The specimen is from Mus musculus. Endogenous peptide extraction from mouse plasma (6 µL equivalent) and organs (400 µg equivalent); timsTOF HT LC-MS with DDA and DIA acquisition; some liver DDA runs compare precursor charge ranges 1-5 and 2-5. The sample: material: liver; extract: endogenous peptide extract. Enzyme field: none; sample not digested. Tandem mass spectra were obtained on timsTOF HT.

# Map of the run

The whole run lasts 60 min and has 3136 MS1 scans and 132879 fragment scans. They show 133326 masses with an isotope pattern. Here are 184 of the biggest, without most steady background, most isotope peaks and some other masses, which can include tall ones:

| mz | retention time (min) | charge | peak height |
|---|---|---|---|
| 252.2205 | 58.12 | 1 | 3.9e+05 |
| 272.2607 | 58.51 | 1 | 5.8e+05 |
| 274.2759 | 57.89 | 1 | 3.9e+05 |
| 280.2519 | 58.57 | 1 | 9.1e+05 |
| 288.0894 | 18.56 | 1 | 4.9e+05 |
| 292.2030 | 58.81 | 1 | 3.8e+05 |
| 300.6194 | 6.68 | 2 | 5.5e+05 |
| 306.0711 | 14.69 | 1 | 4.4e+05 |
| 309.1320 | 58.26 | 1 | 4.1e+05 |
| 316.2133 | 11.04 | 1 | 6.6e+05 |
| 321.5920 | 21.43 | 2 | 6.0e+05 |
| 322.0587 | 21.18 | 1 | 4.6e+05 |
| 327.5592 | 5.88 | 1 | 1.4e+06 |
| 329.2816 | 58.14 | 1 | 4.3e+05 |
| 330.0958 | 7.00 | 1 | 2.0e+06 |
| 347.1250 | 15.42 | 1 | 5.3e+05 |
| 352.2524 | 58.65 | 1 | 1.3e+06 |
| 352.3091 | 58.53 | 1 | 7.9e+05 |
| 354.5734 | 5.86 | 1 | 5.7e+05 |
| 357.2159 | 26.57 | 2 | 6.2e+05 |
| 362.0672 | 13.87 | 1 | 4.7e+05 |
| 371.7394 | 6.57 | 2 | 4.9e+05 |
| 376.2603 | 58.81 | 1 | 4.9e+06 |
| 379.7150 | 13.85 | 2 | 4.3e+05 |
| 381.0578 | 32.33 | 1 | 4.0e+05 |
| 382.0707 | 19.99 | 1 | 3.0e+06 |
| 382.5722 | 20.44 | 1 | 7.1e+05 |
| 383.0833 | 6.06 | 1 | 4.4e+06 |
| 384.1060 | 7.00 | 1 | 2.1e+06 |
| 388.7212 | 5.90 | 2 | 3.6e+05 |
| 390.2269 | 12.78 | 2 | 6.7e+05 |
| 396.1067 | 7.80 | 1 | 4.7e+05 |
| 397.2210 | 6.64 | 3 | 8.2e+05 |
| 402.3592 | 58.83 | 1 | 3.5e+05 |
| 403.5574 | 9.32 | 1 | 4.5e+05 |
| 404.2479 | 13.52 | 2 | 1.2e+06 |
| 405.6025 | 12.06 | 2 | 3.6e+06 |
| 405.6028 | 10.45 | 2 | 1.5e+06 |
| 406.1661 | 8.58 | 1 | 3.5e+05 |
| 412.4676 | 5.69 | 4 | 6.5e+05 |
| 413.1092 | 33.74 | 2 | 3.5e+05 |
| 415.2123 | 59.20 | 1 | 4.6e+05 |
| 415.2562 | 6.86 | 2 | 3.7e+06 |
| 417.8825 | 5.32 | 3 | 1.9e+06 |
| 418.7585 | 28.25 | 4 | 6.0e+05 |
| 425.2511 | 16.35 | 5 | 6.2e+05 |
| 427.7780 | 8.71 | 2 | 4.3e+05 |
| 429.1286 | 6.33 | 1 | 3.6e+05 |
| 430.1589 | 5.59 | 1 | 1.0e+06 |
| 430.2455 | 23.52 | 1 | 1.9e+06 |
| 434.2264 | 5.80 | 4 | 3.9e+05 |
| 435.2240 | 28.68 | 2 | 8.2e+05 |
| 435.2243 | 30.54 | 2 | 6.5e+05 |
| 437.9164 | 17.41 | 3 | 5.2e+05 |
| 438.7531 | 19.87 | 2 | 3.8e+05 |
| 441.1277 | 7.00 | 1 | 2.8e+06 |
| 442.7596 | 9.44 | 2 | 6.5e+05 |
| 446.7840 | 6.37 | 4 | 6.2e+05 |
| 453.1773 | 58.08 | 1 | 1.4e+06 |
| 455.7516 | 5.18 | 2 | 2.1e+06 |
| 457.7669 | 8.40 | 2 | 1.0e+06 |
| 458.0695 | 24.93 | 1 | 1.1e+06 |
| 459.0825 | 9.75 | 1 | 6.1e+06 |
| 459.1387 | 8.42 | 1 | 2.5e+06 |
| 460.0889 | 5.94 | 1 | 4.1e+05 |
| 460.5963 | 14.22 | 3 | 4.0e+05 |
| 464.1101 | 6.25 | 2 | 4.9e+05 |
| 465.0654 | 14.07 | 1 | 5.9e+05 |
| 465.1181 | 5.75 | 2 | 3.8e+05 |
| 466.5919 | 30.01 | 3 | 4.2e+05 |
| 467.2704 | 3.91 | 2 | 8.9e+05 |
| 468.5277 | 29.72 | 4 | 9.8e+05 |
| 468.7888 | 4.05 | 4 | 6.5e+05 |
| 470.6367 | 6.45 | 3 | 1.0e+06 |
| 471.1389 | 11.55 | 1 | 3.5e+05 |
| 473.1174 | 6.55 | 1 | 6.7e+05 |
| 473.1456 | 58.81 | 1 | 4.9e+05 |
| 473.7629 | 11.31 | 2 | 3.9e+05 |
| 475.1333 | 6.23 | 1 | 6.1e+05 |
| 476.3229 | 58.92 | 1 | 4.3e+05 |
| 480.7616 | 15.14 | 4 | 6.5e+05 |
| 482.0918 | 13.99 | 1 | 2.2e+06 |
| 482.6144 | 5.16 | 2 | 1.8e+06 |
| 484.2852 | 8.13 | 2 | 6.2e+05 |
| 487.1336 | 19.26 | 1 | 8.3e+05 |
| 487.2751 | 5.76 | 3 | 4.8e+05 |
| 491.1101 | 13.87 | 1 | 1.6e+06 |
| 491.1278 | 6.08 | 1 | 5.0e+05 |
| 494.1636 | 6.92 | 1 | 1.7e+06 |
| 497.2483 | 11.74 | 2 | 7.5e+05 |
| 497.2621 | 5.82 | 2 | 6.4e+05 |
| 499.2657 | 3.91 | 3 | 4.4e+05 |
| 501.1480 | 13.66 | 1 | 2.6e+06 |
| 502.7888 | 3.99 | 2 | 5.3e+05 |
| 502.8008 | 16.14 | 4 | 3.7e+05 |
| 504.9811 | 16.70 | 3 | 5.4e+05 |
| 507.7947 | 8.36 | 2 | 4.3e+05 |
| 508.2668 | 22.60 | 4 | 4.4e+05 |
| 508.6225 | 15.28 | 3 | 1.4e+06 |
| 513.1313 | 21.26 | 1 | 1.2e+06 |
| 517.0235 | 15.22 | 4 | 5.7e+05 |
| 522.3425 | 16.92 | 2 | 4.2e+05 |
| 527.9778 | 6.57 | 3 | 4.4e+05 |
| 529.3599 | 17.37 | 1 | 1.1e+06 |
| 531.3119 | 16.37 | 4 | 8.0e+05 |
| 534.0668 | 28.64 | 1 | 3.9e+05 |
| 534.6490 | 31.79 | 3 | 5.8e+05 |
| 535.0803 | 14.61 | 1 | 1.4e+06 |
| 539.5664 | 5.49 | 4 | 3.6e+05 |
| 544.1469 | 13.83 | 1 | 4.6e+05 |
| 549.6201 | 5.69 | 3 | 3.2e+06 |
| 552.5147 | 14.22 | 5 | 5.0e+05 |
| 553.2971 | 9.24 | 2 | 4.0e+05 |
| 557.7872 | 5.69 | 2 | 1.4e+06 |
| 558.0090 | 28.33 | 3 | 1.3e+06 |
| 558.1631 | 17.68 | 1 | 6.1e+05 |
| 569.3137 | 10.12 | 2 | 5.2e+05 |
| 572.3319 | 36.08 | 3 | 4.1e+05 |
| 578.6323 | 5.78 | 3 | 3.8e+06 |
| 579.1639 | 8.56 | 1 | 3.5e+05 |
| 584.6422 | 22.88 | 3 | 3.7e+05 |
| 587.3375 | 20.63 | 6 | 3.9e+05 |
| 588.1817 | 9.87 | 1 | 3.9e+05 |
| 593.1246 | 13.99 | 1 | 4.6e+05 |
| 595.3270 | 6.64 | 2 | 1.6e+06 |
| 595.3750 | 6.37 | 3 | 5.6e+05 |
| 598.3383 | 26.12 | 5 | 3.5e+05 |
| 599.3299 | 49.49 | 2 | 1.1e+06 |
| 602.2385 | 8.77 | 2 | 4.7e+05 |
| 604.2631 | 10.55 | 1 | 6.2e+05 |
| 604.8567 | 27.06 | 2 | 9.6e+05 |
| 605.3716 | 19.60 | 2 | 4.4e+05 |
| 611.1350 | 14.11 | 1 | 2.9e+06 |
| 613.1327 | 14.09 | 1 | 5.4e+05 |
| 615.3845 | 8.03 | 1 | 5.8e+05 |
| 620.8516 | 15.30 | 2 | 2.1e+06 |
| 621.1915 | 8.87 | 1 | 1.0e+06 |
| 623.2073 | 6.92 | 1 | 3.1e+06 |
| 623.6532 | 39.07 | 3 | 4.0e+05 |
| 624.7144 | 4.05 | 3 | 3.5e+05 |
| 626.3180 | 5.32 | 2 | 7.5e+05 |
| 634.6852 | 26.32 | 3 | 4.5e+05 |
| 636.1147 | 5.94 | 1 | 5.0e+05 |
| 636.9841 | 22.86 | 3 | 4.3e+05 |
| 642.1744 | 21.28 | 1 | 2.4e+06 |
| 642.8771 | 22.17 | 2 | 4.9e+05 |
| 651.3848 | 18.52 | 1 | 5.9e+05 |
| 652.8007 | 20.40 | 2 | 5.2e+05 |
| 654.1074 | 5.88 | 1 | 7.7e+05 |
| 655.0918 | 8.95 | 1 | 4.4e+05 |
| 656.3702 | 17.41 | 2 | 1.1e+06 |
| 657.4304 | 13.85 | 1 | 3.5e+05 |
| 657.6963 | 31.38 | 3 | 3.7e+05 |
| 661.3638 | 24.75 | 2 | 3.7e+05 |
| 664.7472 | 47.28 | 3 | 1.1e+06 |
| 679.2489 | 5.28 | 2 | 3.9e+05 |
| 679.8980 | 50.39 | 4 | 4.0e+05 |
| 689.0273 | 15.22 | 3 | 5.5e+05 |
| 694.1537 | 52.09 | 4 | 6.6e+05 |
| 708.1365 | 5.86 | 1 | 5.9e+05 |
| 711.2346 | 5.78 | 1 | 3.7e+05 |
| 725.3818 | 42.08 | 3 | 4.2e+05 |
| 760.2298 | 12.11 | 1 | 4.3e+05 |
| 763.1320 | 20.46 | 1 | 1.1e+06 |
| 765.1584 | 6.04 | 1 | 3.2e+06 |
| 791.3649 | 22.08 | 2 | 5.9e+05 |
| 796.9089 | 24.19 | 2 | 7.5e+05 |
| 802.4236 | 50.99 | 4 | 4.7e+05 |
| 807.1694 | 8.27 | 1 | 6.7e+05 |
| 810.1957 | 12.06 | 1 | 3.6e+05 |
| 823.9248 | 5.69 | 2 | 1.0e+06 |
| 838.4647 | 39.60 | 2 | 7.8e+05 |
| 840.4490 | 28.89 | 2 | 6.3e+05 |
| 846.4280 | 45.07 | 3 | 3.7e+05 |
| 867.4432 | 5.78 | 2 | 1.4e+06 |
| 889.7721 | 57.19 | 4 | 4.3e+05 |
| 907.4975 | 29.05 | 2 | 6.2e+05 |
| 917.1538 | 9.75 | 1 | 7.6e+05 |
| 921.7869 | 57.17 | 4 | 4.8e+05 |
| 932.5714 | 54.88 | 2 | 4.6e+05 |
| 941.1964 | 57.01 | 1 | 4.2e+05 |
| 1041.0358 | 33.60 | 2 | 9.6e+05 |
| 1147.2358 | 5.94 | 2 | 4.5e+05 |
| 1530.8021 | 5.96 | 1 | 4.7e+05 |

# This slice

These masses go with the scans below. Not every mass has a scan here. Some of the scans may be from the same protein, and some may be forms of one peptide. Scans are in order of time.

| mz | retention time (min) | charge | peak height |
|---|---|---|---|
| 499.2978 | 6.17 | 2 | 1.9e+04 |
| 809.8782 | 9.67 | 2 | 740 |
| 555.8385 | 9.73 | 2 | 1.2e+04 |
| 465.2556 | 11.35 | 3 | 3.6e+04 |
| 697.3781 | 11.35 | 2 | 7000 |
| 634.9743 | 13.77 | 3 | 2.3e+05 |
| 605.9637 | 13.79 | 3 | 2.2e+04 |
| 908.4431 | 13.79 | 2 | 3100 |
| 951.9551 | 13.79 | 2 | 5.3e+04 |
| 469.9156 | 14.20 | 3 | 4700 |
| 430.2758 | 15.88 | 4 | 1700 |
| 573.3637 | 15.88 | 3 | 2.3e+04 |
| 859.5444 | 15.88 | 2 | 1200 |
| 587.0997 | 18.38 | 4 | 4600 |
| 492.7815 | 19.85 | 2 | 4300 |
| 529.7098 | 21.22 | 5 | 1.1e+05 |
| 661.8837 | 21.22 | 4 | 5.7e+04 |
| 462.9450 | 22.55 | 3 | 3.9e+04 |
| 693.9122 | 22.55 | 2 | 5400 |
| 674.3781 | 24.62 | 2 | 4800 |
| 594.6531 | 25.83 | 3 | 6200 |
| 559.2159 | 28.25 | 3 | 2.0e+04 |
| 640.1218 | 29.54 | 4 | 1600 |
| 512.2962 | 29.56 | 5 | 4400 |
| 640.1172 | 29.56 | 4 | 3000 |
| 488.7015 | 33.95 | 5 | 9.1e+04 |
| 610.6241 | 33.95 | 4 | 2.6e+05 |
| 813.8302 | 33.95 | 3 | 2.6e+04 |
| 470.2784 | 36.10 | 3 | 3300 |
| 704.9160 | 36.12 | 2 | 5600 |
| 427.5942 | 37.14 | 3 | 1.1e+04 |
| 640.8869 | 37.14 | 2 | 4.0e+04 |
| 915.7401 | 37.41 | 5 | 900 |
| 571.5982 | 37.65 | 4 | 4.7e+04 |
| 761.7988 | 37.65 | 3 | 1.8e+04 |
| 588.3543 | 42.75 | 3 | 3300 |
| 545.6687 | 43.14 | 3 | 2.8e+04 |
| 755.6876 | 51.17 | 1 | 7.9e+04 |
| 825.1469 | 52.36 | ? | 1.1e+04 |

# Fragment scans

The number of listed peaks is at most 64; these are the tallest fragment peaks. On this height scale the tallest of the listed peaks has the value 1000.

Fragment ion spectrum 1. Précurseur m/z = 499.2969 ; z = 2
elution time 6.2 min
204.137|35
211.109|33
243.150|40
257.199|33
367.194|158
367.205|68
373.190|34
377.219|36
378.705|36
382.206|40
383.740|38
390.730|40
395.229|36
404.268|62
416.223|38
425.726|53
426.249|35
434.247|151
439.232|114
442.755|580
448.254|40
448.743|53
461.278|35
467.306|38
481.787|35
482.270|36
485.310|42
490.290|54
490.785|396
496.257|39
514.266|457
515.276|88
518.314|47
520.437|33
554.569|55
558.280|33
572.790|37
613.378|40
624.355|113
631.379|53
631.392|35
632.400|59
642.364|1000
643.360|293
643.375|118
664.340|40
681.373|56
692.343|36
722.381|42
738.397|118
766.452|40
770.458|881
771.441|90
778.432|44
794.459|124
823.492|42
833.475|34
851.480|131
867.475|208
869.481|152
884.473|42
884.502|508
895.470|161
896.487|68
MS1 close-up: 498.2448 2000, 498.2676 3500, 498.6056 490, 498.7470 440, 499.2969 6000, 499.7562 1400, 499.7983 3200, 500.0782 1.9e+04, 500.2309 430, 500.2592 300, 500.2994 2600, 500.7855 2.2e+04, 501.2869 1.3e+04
Peaks accounted for: 204.137 y2 +GK; 367.194 y3 +Y; 514.266 y4 +F; 642.364 y5 +K; 770.458 y6 +K; 884.502 y7 +N; 442.755 y7^2; 631.392 b5; 794.459 b6 +Y; 851.480 b7 +G; 426.249 b7^2; 496.257 y4-H2O; 377.219 y6-NH3^2; 867.475 y7-NH3; 211.109 b2-NH3; 613.378 b5-H2O; 833.475 b7-H2O; 490.290 precursor-H2O^2; 490.785 precursor-NH3^2; 257.199 int(KK); 404.268 int(KKF); 439.232 int(KFY); 518.314 int(NKKF)
Likeliest peptide: LNKKFYGK
Posterior probability: 0.99
Source protein: Ras GTPase-activating-like protein IQGAP2 (Iqgap2, Q3UQ44) (or a close relative)

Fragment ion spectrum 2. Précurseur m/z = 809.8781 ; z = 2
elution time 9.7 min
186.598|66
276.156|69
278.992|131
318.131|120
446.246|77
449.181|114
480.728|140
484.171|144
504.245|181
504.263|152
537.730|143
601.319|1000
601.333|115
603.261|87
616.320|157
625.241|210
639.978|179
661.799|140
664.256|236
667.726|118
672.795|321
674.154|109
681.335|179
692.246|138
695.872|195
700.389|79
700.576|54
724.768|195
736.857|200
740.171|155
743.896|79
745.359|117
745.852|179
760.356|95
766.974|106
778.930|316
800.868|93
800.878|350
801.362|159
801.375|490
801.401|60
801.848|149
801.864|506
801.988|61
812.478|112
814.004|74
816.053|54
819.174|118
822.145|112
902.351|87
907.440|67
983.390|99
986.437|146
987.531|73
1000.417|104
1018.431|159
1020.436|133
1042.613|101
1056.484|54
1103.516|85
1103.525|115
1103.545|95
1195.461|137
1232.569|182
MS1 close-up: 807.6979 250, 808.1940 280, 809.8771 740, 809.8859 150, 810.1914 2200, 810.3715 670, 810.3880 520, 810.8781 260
Peaks accounted for: 276.156 y2 +KE; 504.263 y4 +EV; 601.319 y5 +P; 700.389 y6 +V; 1103.525 y10; 1232.569 y11 +E; 745.359 y13^2 +EK; 603.261 b5; 1018.431 b9; 902.351 b8-NH3; 1000.417 b9-H2O; 800.868 precursor-H2O^2; 801.362 precursor-NH3^2
Likeliest peptide: EEKESNDSVPEVKE
Posterior probability: 0.99
Source protein: Hydroxysteroid dehydrogenase-like protein 2 (Hsdl2, Q2TPA8)

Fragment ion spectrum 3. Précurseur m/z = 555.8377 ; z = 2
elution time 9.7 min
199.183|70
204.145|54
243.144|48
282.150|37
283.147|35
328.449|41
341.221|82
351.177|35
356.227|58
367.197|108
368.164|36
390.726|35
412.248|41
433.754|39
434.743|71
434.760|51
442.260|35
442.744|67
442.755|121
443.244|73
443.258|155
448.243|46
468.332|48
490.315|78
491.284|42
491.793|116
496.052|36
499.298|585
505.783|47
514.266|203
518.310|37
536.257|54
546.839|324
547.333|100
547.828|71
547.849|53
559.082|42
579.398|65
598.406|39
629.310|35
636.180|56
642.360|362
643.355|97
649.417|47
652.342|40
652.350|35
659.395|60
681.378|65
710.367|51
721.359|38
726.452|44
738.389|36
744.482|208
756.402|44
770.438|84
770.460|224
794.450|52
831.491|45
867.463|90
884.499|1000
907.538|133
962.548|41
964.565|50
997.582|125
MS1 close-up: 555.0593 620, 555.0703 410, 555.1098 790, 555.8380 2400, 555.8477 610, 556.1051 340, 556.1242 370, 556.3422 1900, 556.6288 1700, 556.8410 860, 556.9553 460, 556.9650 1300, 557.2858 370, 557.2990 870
Compared with scan 1, this peptide measures about 113.08 Da heavier. The peaks in common include scan 1's y3, y4, y5, y6, y7 and y7^2. Shifted by that mass: scan 1's b5 to 744.482 (b6 here), b6 to 907.538 (b7 here), b7 to 964.565 (b8 here).
Peaks accounted for: 367.197 y3 +YGK; 514.266 y4 +F; 642.360 y5 +K; 770.460 y6 +K; 884.499 y7 +N; 442.755 y7^2; 997.582 y8 +L; 499.298 y8^2; 341.221 b3 +LLN; 744.482 b6 +KKF; 907.538 b7 +Y; 964.565 b8 +G; 867.463 y7-NH3; 579.398 b5-H2O; 199.183 a2; 546.839 precursor-H2O^2; 547.333 precursor-NH3^2; 243.144 int(NK); 356.227 int(LNK); 368.164 int(FYG); 518.310 int(NKKF)
Likeliest peptide: LLNKKFYGK
Posterior probability: 0.99
Source protein: Ras GTPase-activating-like protein IQGAP2 (Iqgap2, Q3UQ44) (or a close relative)

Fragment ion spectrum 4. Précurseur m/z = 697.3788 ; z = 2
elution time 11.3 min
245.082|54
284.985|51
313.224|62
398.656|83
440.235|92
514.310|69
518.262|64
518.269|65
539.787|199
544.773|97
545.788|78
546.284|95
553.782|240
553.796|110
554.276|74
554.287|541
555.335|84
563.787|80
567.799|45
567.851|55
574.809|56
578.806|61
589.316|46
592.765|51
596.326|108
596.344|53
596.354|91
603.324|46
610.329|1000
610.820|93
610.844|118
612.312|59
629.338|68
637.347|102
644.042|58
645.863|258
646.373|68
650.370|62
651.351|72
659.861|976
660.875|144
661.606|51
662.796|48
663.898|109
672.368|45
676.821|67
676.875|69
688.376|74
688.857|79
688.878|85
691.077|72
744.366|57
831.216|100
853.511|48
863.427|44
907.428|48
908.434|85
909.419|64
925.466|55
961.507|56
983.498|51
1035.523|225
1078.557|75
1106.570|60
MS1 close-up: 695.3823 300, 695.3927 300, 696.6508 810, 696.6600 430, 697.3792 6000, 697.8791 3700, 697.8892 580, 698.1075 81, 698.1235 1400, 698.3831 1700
Peaks accounted for: 514.310 b5; 629.338 b6 +D; 744.366 b7 +D; 907.428 b8 +Y; 1035.523 b9 +K; 518.262 b9^2; 1106.570 b10 +A; 553.782 b10^2; 610.329 b11^2 +L; 659.861 b12^2 +V; 612.312 b6-NH3; 544.773 b10-H2O^2; 651.351 b12-NH3^2; 688.376 precursor-H2O^2; 688.857 precursor-NH3^2; 313.224 int(KAL); 688.878 precursor-H2O^2 13C
Likeliest peptide: ASKARDDYKALVG
Posterior probability: 0.99
Source protein: Ras GTPase-activating-like protein IQGAP2 (Iqgap2, Q3UQ44)

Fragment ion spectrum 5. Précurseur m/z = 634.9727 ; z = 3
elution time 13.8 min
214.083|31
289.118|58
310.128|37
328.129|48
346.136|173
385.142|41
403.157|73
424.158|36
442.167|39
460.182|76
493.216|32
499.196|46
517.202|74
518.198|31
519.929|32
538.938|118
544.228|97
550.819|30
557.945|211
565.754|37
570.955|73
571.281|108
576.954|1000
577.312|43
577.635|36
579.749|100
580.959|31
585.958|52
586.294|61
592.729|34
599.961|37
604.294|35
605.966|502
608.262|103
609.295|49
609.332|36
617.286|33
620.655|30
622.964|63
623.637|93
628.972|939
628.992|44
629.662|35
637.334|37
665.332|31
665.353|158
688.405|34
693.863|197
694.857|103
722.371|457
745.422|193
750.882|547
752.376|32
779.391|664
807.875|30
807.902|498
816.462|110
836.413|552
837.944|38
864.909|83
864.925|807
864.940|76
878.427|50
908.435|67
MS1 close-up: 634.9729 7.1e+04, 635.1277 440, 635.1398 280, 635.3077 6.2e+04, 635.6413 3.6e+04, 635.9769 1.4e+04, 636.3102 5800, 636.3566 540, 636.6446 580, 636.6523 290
Peaks accounted for: 688.405 y6; 745.422 y7 +G; 816.462 y8 +A; 550.819 y11^2 +RGA; 665.353 y14^2 +GGD; 693.863 y15^2 +G; 722.371 y16^2 +G; 750.882 y17^2 +G; 779.391 y18^2 +G; 807.902 y19^2 +G; 836.413 y20^2 +G; 557.945 y20^3; 864.925 y21^2 +G; 576.954 y21^3; 908.435 y22^2 +S; 605.966 y22^3; 289.118 b4; 346.136 b5 +G; 403.157 b6 +G; 460.182 b7 +G; 517.202 b8 +G; 544.228 b15^2; 579.749 b16^2 +A; 608.262 b17^2 +G; 878.427 b22^2; 214.083 b3-H2O; 328.129 b5-H2O; 385.142 b6-H2O; 442.167 b7-H2O; 499.196 b8-H2O; 628.972 precursor-H2O^3
Likeliest peptide: SSGGGGGGGGGDRGAAGASRLLE
Posterior probability: 0.99
Source protein: Glycine dehydrogenase (decarboxylating), mitochondrial (Gldc, Q91W43)

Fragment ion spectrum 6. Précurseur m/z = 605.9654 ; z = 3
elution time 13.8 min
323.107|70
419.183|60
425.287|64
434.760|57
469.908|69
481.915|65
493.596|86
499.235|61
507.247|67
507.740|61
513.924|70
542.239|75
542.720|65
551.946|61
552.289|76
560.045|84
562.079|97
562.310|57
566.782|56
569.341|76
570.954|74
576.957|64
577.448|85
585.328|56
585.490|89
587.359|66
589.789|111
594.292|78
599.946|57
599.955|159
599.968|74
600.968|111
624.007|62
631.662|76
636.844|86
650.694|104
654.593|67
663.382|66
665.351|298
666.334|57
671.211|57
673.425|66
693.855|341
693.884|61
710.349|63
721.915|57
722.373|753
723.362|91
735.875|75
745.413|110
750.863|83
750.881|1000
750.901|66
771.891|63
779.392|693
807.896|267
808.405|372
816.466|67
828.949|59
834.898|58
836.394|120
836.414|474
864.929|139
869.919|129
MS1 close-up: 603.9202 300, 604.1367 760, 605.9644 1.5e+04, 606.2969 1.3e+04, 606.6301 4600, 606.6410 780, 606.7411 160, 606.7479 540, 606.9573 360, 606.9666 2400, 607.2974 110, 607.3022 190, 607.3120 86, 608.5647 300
Against scan 5, the neutral mass is about 87.02 Da lighter. Recurring here: scan 5's y14^2, y15^2, y16^2, y17^2, y18^2, y19^2, y20^2 and y21^2. Moved by the same mass, divided by the ion's charge: that scan's b22^2 to 834.898 (b21^2 here).
Peaks accounted for: 745.413 y7; 816.466 y8 +A; 636.844 y13^2; 665.351 y14^2 +G; 693.855 y15^2 +G; 722.373 y16^2 +G; 750.881 y17^2 +G; 779.392 y18^2 +G; 807.896 y19^2 +G; 836.414 y20^2 +G; 864.929 y21^2 +G; 834.898 b21^2; 599.955 precursor-H2O^3; 808.405 y19^2 13C
Likeliest peptide: SGGGGGGGGGDRGAAGASRLLE
Posterior probability: 0.99
Source protein: Glycine dehydrogenase (decarboxylating), mitochondrial (Gldc, Q91W43)

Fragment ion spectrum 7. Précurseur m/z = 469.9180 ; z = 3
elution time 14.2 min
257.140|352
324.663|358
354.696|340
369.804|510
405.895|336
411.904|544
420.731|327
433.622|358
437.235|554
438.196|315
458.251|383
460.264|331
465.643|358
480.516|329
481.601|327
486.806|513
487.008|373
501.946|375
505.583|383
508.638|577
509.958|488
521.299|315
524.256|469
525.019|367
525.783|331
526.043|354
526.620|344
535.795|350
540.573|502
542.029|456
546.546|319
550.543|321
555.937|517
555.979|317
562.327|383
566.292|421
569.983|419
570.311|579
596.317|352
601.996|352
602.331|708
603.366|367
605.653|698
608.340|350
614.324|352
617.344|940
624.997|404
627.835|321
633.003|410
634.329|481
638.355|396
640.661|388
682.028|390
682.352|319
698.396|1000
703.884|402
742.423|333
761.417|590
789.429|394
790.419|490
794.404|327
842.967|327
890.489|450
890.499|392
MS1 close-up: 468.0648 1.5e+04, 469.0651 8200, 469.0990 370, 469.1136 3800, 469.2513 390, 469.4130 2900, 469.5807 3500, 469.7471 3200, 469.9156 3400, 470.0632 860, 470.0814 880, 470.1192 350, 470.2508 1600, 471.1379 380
Peaks accounted for: 614.324 y5; 617.344 y10^2; 794.404 b7; 596.317 y5-H2O; 608.340 y10-H2O^2; 437.235 b8-H2O^2
Likeliest peptide: SSFKRTSPFLTH
Posterior probability: 0.60
Source protein: Glycine dehydrogenase (decarboxylating), mitochondrial (Gldc, Q91W43), if the peptide is right

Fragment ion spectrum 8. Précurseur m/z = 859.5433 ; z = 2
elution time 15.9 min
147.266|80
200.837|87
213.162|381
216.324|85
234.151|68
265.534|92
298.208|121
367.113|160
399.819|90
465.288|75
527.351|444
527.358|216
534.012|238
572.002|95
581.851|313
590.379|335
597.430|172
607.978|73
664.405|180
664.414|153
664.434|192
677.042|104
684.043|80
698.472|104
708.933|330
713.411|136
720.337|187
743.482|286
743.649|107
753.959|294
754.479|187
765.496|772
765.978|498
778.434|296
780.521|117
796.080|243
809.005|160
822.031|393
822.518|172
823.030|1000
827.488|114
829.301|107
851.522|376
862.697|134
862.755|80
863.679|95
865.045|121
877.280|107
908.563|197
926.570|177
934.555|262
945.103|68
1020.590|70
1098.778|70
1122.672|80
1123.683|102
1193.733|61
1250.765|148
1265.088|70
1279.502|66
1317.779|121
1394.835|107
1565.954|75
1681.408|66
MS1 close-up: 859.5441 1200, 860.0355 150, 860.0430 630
Peaks accounted for: 527.358 y5; 664.414 y6 +H; 1122.672 y10; 1250.765 y11 +K; 213.162 b2 +IV; 926.570 b9; 708.933 b13^2; 765.496 b14^2 +L; 822.031 b15^2 +L; 908.563 b9-H2O; 1123.683 y10 13C
Likeliest peptide: IVIAAKTTQKHPKLLG
Posterior probability: 0.99
Source protein: Hydroxysteroid dehydrogenase-like protein 2 (Hsdl2, Q2TPA8)

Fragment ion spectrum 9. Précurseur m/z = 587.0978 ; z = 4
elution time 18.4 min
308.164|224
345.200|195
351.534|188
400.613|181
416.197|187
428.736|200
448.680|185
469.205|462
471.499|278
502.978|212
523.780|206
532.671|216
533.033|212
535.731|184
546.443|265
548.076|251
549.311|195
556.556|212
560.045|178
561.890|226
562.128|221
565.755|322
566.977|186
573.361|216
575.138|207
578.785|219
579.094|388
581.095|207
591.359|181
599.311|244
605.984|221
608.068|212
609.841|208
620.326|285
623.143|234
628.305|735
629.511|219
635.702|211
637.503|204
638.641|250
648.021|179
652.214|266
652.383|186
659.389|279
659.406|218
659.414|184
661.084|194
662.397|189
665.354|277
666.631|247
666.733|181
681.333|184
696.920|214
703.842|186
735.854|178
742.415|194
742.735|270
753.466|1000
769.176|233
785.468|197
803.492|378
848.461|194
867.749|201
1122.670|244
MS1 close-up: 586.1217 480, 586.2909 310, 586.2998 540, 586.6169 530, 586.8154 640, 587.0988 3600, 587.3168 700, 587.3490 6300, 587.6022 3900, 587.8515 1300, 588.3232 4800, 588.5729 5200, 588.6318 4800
Peaks accounted for: 1122.670 y10; 696.920 y13^2 +AAK; 753.466 y14^2 +I; 573.361 y16^3 +IV; 628.305 b7
Likeliest peptide: AAKDGANIVIAAKTTQKHPKLLG
Posterior probability: 0.60
Source protein: Hydroxysteroid dehydrogenase-like protein 2 (Hsdl2, Q2TPA8), if the peptide is right

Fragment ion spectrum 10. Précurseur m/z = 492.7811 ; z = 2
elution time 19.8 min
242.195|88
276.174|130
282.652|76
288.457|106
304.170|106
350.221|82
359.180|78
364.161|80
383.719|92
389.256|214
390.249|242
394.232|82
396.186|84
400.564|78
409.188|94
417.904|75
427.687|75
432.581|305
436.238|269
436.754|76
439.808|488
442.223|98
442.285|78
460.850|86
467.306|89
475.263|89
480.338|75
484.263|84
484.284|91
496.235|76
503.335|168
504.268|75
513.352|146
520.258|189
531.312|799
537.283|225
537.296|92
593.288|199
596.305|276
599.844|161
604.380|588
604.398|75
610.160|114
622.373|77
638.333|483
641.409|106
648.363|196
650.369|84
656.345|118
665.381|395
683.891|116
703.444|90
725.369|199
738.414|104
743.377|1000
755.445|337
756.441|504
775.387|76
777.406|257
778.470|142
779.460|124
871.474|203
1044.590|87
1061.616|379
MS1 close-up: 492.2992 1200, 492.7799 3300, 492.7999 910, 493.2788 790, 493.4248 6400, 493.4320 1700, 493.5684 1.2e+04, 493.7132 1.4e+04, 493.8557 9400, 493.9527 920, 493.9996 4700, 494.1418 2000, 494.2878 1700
Peaks accounted for: 596.305 y5; 743.377 y6 +F; 871.474 y7 +K; 436.238 y7^2; 389.256 b3 +LKF; 650.369 b5 +NF; 778.470 b6 +K; 725.369 y6-H2O; 622.373 a5; 484.263 precursor-NH3^2; 409.188 int(FNF); 537.283 int(KFNF)
Likeliest peptide: LKFNFKTS
Posterior probability: 0.99
Source protein: Poly [ADP-ribose] polymerase 1 (Parp1, P11103)

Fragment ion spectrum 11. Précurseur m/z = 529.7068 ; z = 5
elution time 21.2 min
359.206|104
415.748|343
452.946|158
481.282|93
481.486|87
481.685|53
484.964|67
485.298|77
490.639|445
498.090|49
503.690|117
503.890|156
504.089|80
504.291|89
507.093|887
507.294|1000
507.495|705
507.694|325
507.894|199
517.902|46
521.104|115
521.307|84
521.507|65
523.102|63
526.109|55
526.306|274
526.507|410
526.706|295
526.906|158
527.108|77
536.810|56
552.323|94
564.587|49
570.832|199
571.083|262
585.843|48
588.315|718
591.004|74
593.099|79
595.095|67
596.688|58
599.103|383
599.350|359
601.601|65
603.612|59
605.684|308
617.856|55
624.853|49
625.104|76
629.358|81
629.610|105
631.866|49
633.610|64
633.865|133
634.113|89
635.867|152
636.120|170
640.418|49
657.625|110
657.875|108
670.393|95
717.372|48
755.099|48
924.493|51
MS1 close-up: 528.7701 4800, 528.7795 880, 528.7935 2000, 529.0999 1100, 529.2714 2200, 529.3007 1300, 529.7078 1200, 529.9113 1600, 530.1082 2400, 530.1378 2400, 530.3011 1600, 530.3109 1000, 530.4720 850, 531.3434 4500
Peaks accounted for: 415.748 y6^2; 536.810 y8^2 +LE; 452.946 y10^3 +KR; 490.639 y11^3 +L; 591.004 y14^3 +EGD; 504.291 b4; 588.315 b10^2; 605.684 b15^3; 670.393 y10-NH3^2; 526.109 precursor-H2O^5; 526.306 precursor-NH3^5; 526.507 precursor-NH3^5 13C; 526.706 precursor-NH3^5 13C2; 526.906 precursor-NH3^5 13C3
Likeliest peptide: SFIRTLREGDLKRLEKRREEL
Posterior probability: 0.90
Source protein: Protein disulfide-isomerase A5 (Pdia5, Q921X9)

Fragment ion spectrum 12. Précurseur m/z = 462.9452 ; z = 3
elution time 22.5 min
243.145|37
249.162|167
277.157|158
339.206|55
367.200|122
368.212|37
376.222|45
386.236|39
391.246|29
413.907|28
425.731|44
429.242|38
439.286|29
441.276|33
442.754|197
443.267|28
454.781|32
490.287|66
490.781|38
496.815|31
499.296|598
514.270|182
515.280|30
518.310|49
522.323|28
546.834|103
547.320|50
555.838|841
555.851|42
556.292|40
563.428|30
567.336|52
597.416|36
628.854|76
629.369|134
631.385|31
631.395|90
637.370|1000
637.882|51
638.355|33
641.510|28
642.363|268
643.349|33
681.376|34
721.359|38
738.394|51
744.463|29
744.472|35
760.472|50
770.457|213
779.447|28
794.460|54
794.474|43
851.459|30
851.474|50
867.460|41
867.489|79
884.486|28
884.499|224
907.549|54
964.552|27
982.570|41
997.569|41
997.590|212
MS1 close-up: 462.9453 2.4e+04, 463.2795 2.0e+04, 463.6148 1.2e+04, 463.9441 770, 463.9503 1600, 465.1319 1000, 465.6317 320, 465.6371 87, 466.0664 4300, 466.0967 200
Against scan 3, the neutral mass is about 276.15 Da heavier. The peaks in common include scan 3's y3, y4, y5, y6, y7, y7^2, y8 and y8^2.
Peaks accounted for: 367.200 y3 +YGK; 514.270 y4 +F; 642.363 y5 +K; 770.457 y6 +K; 884.499 y7 +N; 442.754 y7^2; 997.590 y8 +L; 499.296 y8^2; 555.838 y9^2 +L; 637.370 y10^2 +Y; 277.157 b2 +IY; 490.781 y8-NH3^2; 547.320 y9-NH3^2; 628.854 y10-NH3^2; 249.162 a2; 243.145 int(NK); 518.310 int(NKKF)
Likeliest peptide: IYLLNKKFYGK
Posterior probability: 0.99
Source protein: Ras GTPase-activating-like protein IQGAP2 (Iqgap2, Q3UQ44)

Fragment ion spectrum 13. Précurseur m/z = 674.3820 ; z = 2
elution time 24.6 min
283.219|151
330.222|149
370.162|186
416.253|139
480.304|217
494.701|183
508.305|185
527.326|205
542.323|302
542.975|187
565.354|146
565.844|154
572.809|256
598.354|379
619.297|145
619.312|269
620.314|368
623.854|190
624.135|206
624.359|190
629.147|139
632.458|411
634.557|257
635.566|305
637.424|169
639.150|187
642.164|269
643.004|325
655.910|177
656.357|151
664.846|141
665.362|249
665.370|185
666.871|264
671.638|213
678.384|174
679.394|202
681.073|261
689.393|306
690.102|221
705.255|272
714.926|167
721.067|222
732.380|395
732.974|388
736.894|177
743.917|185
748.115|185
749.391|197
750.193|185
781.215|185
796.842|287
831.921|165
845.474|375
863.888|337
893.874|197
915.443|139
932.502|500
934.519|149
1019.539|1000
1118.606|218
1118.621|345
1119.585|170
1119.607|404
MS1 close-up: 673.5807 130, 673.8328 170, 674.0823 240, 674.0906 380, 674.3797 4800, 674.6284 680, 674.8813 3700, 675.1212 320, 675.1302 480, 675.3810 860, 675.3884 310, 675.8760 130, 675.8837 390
Peaks accounted for: 619.297 y5; 732.380 y6 +I; 845.474 y7 +L; 932.502 y8 +S; 1019.539 y9 +S; 1118.606 y10 +V; 623.854 y11^2 +K; 416.253 b4; 598.354 b6-H2O; 665.370 precursor-H2O^2; 624.359 y11^2 13C
Likeliest peptide: TKVSSLIERISD
Posterior probability: 0.99
Source protein: Protein disulfide-isomerase A5 (Pdia5, Q921X9)

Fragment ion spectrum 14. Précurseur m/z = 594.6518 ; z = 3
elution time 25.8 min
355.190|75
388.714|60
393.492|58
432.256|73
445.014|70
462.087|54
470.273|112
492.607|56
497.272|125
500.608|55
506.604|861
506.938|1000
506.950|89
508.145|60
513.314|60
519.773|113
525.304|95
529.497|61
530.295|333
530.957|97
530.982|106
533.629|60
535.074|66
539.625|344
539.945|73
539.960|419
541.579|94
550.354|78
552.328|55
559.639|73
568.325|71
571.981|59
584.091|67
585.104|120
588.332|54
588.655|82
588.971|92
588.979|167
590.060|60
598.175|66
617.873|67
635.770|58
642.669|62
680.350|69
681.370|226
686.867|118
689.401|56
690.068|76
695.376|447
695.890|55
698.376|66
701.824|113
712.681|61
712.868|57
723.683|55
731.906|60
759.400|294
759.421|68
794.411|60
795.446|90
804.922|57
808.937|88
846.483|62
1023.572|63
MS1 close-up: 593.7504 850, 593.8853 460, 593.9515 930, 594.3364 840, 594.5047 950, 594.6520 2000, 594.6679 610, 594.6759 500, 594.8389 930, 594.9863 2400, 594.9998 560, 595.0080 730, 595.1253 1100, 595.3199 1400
Peaks accounted for: 794.411 b7; 519.773 b9^2 +PF; 695.376 b12^2 +LTH; 759.400 b13^2 +Q; 808.937 b14^2 +V; 795.446 y13-H2O^2; 588.332 b5-H2O; 388.714 b7-H2O^2; 686.867 b12-NH3^2; 588.655 precursor-H2O^3; 588.971 precursor-NH3^3
Likeliest peptide: SSFKRTSPFLTHQVF
Posterior probability: 0.90
Source protein: Glycine dehydrogenase (decarboxylating), mitochondrial (Gldc, Q91W43)

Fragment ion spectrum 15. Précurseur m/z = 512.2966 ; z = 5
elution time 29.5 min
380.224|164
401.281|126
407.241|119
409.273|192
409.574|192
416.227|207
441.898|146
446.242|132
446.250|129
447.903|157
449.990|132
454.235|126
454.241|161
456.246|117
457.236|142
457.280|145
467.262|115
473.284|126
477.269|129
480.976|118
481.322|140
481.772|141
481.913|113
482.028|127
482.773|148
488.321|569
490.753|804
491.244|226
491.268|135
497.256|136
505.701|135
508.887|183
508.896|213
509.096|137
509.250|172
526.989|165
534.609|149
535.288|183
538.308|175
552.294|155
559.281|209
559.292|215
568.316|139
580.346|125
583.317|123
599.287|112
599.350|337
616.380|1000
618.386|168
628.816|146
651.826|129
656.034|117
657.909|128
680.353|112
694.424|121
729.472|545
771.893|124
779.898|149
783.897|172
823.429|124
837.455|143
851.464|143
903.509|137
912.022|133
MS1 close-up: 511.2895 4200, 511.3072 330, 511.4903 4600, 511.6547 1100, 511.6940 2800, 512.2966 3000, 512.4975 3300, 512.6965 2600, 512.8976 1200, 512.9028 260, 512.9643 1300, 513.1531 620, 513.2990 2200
Peaks accounted for: 401.281 y3 +LLR; 488.321 y4 +S; 616.380 y5 +Q; 729.472 y6 +I; 480.976 y12^3; 490.753 b7^2; 559.281 b8^2 +H; 680.353 b10^2 +KN; 534.609 b12^3 +EI; 599.350 y5-NH3; 409.273 b3-NH3; 508.887 precursor-NH3^5; 456.246 int(NEIV); 457.280 int(KIQS); 509.250 int(HKNE)
Likeliest peptide: RLRYFEDHKNEIVKIQSLLR
Posterior probability: 0.90
Source protein: Ras GTPase-activating-like protein IQGAP2 (Iqgap2, Q3UQ44)

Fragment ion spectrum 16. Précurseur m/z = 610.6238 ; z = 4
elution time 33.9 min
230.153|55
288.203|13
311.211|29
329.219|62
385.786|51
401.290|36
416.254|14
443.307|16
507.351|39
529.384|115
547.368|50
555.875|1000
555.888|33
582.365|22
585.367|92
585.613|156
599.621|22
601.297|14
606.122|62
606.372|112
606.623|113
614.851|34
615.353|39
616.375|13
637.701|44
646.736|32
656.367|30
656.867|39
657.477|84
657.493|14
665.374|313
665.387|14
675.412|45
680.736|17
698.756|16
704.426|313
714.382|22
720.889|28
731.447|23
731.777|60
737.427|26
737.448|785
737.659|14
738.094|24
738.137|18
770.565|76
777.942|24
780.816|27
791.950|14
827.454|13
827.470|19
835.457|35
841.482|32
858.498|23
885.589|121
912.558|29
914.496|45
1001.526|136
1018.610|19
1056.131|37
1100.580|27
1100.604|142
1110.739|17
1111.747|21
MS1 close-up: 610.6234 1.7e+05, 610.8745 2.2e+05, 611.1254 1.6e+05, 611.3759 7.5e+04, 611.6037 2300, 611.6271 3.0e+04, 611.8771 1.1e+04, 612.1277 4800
Peaks accounted for: 288.203 y2 +LR; 401.290 y3 +L; 529.384 y4 +K; 657.477 y5 +K; 770.565 y6 +L; 385.786 y6^2; 885.589 y7 +D; 507.351 y8^2 +K; 1110.739 y9 +P; 555.875 y9^2; 912.558 y15^2; 675.412 y17^3 +SL; 1056.131 y18^2 +S; 704.426 y18^3; 737.448 y19^3 +V; 230.153 b2 +TK; 329.219 b3 +V; 416.254 b4 +S; 616.375 b6 +SL; 858.498 b8 +IE; 665.374 b12^2; 777.942 b14^2 +PK; 835.457 b15^2 +D; 637.701 b17^3 +LK; 547.368 y9-NH3^2; 311.211 b3-H2O; 841.482 b8-NH3; 656.367 b12-H2O^2; 656.867 b12-NH3^2; 606.122 precursor-H2O^4; 606.372 precursor-NH3^4; 582.365 int(PKDLK); 606.623 precursor-NH3^4 13C; 1111.747 y9 13C
Likeliest peptide: TKVSSLIERISDPKDLKKLLR
Posterior probability: 0.99
Source protein: Protein disulfide-isomerase A5 (Pdia5, Q921X9)

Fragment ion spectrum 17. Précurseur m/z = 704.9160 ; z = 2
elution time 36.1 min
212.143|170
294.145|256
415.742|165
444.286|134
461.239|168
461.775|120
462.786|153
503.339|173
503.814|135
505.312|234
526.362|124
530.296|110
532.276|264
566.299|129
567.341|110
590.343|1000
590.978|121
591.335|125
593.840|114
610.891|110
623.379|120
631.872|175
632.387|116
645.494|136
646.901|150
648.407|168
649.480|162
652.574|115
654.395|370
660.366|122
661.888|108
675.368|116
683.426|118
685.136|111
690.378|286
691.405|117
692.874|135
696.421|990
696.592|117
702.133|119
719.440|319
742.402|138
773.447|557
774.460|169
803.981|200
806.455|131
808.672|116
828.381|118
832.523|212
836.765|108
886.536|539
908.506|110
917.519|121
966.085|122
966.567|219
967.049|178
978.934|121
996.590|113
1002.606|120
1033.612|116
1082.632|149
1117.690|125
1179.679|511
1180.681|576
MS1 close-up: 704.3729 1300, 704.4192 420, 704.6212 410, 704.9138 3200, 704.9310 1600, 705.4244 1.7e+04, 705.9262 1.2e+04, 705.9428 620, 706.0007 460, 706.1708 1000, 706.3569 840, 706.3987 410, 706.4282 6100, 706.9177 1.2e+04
Peaks accounted for: 294.145 y2 +FQ; 648.407 y5 +KLI; 719.440 y6 +A; 832.523 y7 +L; 1082.632 y9 +SY; 1179.679 y10 +P; 590.343 y10^2; 654.395 y11^2 +K; 690.378 b6; 1002.606 b9 +AKL; 631.872 b11^2 +IF; 212.143 b2-H2O; 461.239 int(PSYL); 532.276 int(PSYLA); 660.366 int(PSYLAK); 1180.681 y10 13C
Likeliest peptide: TKPSYLAKLIFQ
Posterior probability: 0.99
Source protein: Ras GTPase-activating-like protein IQGAP2 (Iqgap2, Q3UQ44)

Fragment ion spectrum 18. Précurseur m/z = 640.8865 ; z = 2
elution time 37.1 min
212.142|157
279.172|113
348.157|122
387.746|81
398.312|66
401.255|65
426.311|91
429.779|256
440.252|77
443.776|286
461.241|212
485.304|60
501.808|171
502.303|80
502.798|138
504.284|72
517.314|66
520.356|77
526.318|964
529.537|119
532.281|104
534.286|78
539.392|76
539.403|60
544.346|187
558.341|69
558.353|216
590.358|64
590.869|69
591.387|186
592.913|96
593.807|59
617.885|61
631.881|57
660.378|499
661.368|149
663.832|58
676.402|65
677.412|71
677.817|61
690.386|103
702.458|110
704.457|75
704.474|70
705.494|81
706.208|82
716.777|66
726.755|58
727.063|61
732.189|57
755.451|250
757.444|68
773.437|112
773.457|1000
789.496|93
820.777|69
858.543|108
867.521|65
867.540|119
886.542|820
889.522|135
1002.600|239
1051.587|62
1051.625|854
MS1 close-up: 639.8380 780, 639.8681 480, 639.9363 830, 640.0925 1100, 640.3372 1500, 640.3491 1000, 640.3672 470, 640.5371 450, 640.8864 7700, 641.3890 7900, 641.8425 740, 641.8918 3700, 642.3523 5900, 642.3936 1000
Against scan 17, this peptide measures about 128.06 Da lighter. The peaks in common include scan 17's b6 and b9. Moved by the same mass, divided by the ion's charge: scan 17's y5 to 520.356 (y4 here), y6 to 591.387 (y5 here), y7 to 704.474 (y6 here), y10 to 1051.625 (y9 here), y10^2 to 526.318 (y9^2 here).
Peaks accounted for: 279.172 y2 +IF; 520.356 y4 +KL; 591.387 y5 +A; 704.474 y6 +L; 867.540 y7 +Y; 1051.625 y9 +PS; 526.318 y9^2; 590.358 y10^2 +K; 690.386 b6; 889.522 b8 +AK; 1002.600 b9 +L; 501.808 b9^2; 558.341 b10^2 +I; 517.314 y9-H2O^2; 212.142 b2-H2O; 631.881 precursor-H2O^2; 348.157 int(PSY); 426.311 int(LAKL); 461.241 int(PSYL); 532.281 int(PSYLA); 660.378 int(PSYLAK)
Likeliest peptide: TKPSYLAKLIF
Posterior probability: 0.99
Source protein: Ras GTPase-activating-like protein IQGAP2 (Iqgap2, Q3UQ44)

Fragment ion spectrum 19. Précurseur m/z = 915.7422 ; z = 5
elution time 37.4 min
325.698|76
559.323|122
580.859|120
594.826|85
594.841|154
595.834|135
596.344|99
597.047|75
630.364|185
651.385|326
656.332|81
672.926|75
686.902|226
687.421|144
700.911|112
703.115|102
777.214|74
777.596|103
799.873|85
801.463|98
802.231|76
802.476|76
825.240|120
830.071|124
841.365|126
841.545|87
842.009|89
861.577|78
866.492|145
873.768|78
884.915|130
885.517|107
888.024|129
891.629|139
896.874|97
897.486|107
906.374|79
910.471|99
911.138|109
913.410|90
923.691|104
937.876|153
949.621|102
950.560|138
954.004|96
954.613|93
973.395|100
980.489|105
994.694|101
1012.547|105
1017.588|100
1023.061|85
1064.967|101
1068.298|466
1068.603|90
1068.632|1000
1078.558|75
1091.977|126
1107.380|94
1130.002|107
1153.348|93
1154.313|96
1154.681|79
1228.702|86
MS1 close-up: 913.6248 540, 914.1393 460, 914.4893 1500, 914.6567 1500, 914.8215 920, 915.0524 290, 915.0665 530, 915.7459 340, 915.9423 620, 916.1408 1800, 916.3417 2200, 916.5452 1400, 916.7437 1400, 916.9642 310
Peaks accounted for: none made
Likeliest peptide: unknown

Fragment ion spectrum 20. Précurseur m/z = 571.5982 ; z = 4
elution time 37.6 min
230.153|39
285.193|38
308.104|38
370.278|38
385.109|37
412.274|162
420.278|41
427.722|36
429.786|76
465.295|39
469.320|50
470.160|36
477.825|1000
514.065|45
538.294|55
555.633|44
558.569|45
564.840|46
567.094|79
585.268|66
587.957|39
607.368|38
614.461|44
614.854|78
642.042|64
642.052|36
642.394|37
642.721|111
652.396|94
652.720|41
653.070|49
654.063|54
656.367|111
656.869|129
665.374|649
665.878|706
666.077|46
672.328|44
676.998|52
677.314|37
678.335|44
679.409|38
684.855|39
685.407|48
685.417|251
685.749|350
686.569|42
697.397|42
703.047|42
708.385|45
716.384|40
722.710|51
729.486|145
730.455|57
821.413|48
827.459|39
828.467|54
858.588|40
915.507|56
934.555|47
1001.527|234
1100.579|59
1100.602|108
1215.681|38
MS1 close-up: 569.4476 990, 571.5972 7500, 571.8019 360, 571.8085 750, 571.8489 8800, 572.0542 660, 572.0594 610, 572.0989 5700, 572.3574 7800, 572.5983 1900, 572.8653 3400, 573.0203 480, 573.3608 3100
Relative to scan 16, this peptide measures about 156.10 Da lighter. Shared peaks include that scan's b2 and b12^2. Shifted by that mass, divided by the ion's charge: that scan's y6 to 614.461 (y5 here), y7 to 729.486 (y6 here), y9^2 to 477.825 (y8^2 here), y18^3 to 652.396 (y17^3 here), y19^3 to 685.417 (y18^3 here).
Peaks accounted for: 614.461 y5; 729.486 y6 +D; 477.825 y8^2 +PK; 934.555 y16^2; 652.396 y17^3 +S; 685.417 y18^3 +V; 230.153 b2 +TK; 665.374 b12^2; 656.367 b12-H2O^2; 656.869 b12-NH3^2; 567.094 precursor-H2O^4; 665.878 b12^2 13C; 685.749 y18^3 13C
Likeliest peptide: TKVSSLIERISDPKDLKKLL
Posterior probability: 0.90
Source protein: Protein disulfide-isomerase A5 (Pdia5, Q921X9)

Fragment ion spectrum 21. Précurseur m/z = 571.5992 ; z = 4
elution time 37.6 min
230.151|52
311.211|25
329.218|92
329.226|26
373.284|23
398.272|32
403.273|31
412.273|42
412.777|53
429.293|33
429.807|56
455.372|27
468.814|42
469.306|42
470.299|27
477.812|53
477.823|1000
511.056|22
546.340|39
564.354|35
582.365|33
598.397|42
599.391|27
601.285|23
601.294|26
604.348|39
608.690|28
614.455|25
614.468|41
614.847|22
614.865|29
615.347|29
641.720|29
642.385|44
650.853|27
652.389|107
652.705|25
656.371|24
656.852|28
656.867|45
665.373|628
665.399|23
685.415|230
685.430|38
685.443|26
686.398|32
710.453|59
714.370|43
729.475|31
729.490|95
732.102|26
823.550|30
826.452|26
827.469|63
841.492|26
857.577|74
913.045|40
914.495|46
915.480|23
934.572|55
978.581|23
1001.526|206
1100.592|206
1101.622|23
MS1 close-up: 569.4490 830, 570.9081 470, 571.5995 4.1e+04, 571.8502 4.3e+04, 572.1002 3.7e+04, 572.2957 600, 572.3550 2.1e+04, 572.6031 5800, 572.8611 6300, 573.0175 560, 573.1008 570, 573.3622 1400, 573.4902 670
The same precursor as scan 20 and at about the same time. The peaks in common include scan 20's b2, b12^2, y5, y6, y8^2, y16^2, y17^3 and y18^3.
Peaks accounted for: 373.284 y3 +KLL; 614.455 y5 +LK; 729.490 y6 +D; 857.577 y7 +K; 429.293 y7^2; 477.823 y8^2 +P; 934.572 y16^2; 652.389 y17^3 +S; 685.415 y18^3 +V; 546.340 y19^4 +K; 230.151 b2 +TK; 329.218 b3 +V; 564.354 b10^2; 665.373 b12^2 +SD; 468.814 y8-H2O^2; 469.306 y8-NH3^2; 311.211 b3-H2O; 656.371 b12-H2O^2; 656.852 b12-NH3^2; 826.452 b15-H2O^2; 582.365 int(PKDLK)
Likeliest peptide: TKVSSLIERISDPKDLKKLL
Posterior probability: 0.90
Source protein: Protein disulfide-isomerase A5 (Pdia5, Q921X9)

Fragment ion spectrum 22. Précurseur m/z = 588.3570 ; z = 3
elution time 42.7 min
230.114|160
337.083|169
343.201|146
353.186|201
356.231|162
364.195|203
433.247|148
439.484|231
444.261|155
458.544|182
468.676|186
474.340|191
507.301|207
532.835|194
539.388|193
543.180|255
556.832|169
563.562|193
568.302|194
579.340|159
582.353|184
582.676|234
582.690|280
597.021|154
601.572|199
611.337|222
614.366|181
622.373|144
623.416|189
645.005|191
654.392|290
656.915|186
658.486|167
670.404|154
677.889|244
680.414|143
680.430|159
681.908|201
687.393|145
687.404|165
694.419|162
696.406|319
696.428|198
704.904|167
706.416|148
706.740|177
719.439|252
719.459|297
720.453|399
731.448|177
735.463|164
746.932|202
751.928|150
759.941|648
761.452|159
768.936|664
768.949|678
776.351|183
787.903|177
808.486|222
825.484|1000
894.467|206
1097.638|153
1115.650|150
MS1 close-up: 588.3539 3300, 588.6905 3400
Peaks accounted for: 719.439 y6; 654.392 y11^2; 704.904 y12^2 +T; 768.949 y13^2 +Q; 825.484 y14^2 +L; 1115.650 b10; 622.373 b11^2 +K; 735.463 b13^2 +LI; 696.406 y12-NH3^2; 759.941 y13-H2O^2; 1097.638 b10-H2O; 670.404 b12-NH3^2; 582.353 precursor-H2O^3; 582.676 precursor-NH3^3; 343.201 int(LQT); 582.690 precursor-H2O^3 13C
Likeliest peptide: LLQTKPSYLAKLIFQ
Posterior probability: 0.99
Source protein: Ras GTPase-activating-like protein IQGAP2 (Iqgap2, Q3UQ44)

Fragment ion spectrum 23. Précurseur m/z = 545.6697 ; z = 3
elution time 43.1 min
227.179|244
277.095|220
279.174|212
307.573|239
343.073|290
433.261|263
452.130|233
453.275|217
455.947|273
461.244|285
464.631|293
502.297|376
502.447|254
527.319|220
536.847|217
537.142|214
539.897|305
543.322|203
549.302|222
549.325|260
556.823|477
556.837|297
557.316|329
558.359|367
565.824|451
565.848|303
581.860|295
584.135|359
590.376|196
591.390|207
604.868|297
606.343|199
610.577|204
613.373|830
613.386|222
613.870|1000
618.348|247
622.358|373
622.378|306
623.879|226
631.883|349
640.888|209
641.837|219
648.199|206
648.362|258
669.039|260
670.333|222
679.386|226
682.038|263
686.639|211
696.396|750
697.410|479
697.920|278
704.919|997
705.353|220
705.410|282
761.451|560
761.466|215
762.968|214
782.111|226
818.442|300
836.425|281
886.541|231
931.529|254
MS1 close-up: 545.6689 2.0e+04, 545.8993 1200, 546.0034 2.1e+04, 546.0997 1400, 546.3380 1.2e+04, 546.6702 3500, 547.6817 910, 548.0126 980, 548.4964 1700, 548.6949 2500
Against scan 22, the neutral mass is about 128.06 Da lighter. Shared peaks include scan 22's b11^2. Moved by the same mass, divided by the ion's charge: that scan's y6 to 591.390 (y5 here), y12^2 to 640.888 (y11^2 here), y13^2 to 704.919 (y12^2 here), y14^2 to 761.466 (y13^2 here).
Peaks accounted for: 279.174 y2 +IF; 591.390 y5 +AKL; 640.888 y11^2; 704.919 y12^2 +Q; 761.466 y13^2 +L; 227.179 b2 +LL; 931.529 b8; 622.378 b11^2 +LAK; 631.883 y11-H2O^2; 549.325 b10-H2O^2; 613.373 b11-H2O^2; 613.870 b11-NH3^2; 461.244 int(PSYL)
Likeliest peptide: LLQTKPSYLAKLIF
Posterior probability: 0.99
Source protein: Ras GTPase-activating-like protein IQGAP2 (Iqgap2, Q3UQ44)

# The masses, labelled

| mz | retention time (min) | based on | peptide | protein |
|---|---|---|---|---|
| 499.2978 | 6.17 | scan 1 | LNKKFYGK | Iqgap2 (or a close relative) |
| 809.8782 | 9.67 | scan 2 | EEKESNDSVPEVKE | Hsdl2 |
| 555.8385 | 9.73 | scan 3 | LLNKKFYGK | Iqgap2 (or a close relative) |
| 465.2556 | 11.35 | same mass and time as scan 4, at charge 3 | ASKARDDYKALVG | Iqgap2 |
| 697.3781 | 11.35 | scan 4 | ASKARDDYKALVG | Iqgap2 |
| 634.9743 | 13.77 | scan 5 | SSGGGGGGGGGDRGAAGASRLLE | Gldc |
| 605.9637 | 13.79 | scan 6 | SGGGGGGGGGDRGAAGASRLLE | Gldc |
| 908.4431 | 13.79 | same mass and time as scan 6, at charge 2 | SGGGGGGGGGDRGAAGASRLLE | Gldc |
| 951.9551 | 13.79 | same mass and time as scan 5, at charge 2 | SSGGGGGGGGGDRGAAGASRLLE | Gldc |
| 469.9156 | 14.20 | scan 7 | SSFKRTSPFLTH (uncertain) | Gldc, if the peptide is right |
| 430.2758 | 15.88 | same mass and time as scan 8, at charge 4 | IVIAAKTTQKHPKLLG | Hsdl2 |
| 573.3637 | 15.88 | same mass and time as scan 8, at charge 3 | IVIAAKTTQKHPKLLG | Hsdl2 |
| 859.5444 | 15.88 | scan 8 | IVIAAKTTQKHPKLLG | Hsdl2 |
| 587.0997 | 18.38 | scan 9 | AAKDGANIVIAAKTTQKHPKLLG (uncertain) | Hsdl2, if the peptide is right |
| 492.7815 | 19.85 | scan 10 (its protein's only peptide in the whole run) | LKFNFKTS | Parp1 (rests on one peptide) |
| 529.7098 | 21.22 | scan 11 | SFIRTLREGDLKRLEKRREEL | Pdia5 |
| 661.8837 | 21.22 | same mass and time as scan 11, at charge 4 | SFIRTLREGDLKRLEKRREEL | Pdia5 |
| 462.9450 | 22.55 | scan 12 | IYLLNKKFYGK | Iqgap2 |
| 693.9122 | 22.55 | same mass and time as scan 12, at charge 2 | IYLLNKKFYGK | Iqgap2 |
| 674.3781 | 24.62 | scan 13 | TKVSSLIERISD | Pdia5 |
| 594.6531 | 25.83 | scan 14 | SSFKRTSPFLTHQVF | Gldc |
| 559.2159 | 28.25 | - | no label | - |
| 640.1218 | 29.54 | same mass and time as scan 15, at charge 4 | RLRYFEDHKNEIVKIQSLLR | Iqgap2 |
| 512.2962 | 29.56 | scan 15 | RLRYFEDHKNEIVKIQSLLR | Iqgap2 |
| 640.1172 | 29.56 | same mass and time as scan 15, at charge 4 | RLRYFEDHKNEIVKIQSLLR | Iqgap2 |
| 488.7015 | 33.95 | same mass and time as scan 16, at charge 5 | TKVSSLIERISDPKDLKKLLR | Pdia5 |
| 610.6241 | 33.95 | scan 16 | TKVSSLIERISDPKDLKKLLR | Pdia5 |
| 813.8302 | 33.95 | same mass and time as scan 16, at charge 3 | TKVSSLIERISDPKDLKKLLR | Pdia5 |
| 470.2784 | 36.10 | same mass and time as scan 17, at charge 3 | TKPSYLAKLIFQ | Iqgap2 |
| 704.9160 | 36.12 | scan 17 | TKPSYLAKLIFQ | Iqgap2 |
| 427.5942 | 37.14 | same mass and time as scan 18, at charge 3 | TKPSYLAKLIF | Iqgap2 |
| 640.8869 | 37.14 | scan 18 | TKPSYLAKLIF | Iqgap2 |
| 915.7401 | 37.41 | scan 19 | no label | - |
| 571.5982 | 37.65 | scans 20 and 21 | TKVSSLIERISDPKDLKKLL | Pdia5 |
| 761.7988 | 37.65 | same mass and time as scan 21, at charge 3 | TKVSSLIERISDPKDLKKLL | Pdia5 |
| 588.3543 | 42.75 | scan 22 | LLQTKPSYLAKLIFQ | Iqgap2 |
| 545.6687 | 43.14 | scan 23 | LLQTKPSYLAKLIF | Iqgap2 |
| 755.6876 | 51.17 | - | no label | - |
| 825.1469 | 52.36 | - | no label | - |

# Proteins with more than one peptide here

- Scans 1, 3, 4, 12, 15, 17, 18, 22 and 23: 9 peptides of Ras GTPase-activating-like protein IQGAP2 (Iqgap2, Q3UQ44). These scans cover residues 743-775, 891-905 and 1565-1575 of its 1575 residues. 2 of the peptides could also come from a close relative.
- Scans 2 and 8: 2 peptides of Hydroxysteroid dehydrogenase-like protein 2 (Hsdl2, Q2TPA8). These scans cover residues 37-52 and 283-296 of its 490 residues. Scan 9 may belong here too.
- Scans 5, 6 and 14: 3 peptides of Glycine dehydrogenase (decarboxylating), mitochondrial (Gldc, Q91W43). These scans cover residues 37-59 and 516-530 of its 1025 residues. Scan 7 may belong here too.
- Scans 11, 13, 16, 20 and 21: 4 peptides of Protein disulfide-isomerase A5 (Pdia5, Q921X9). These scans cover residues 22-42 and 497-517 of its 517 residues.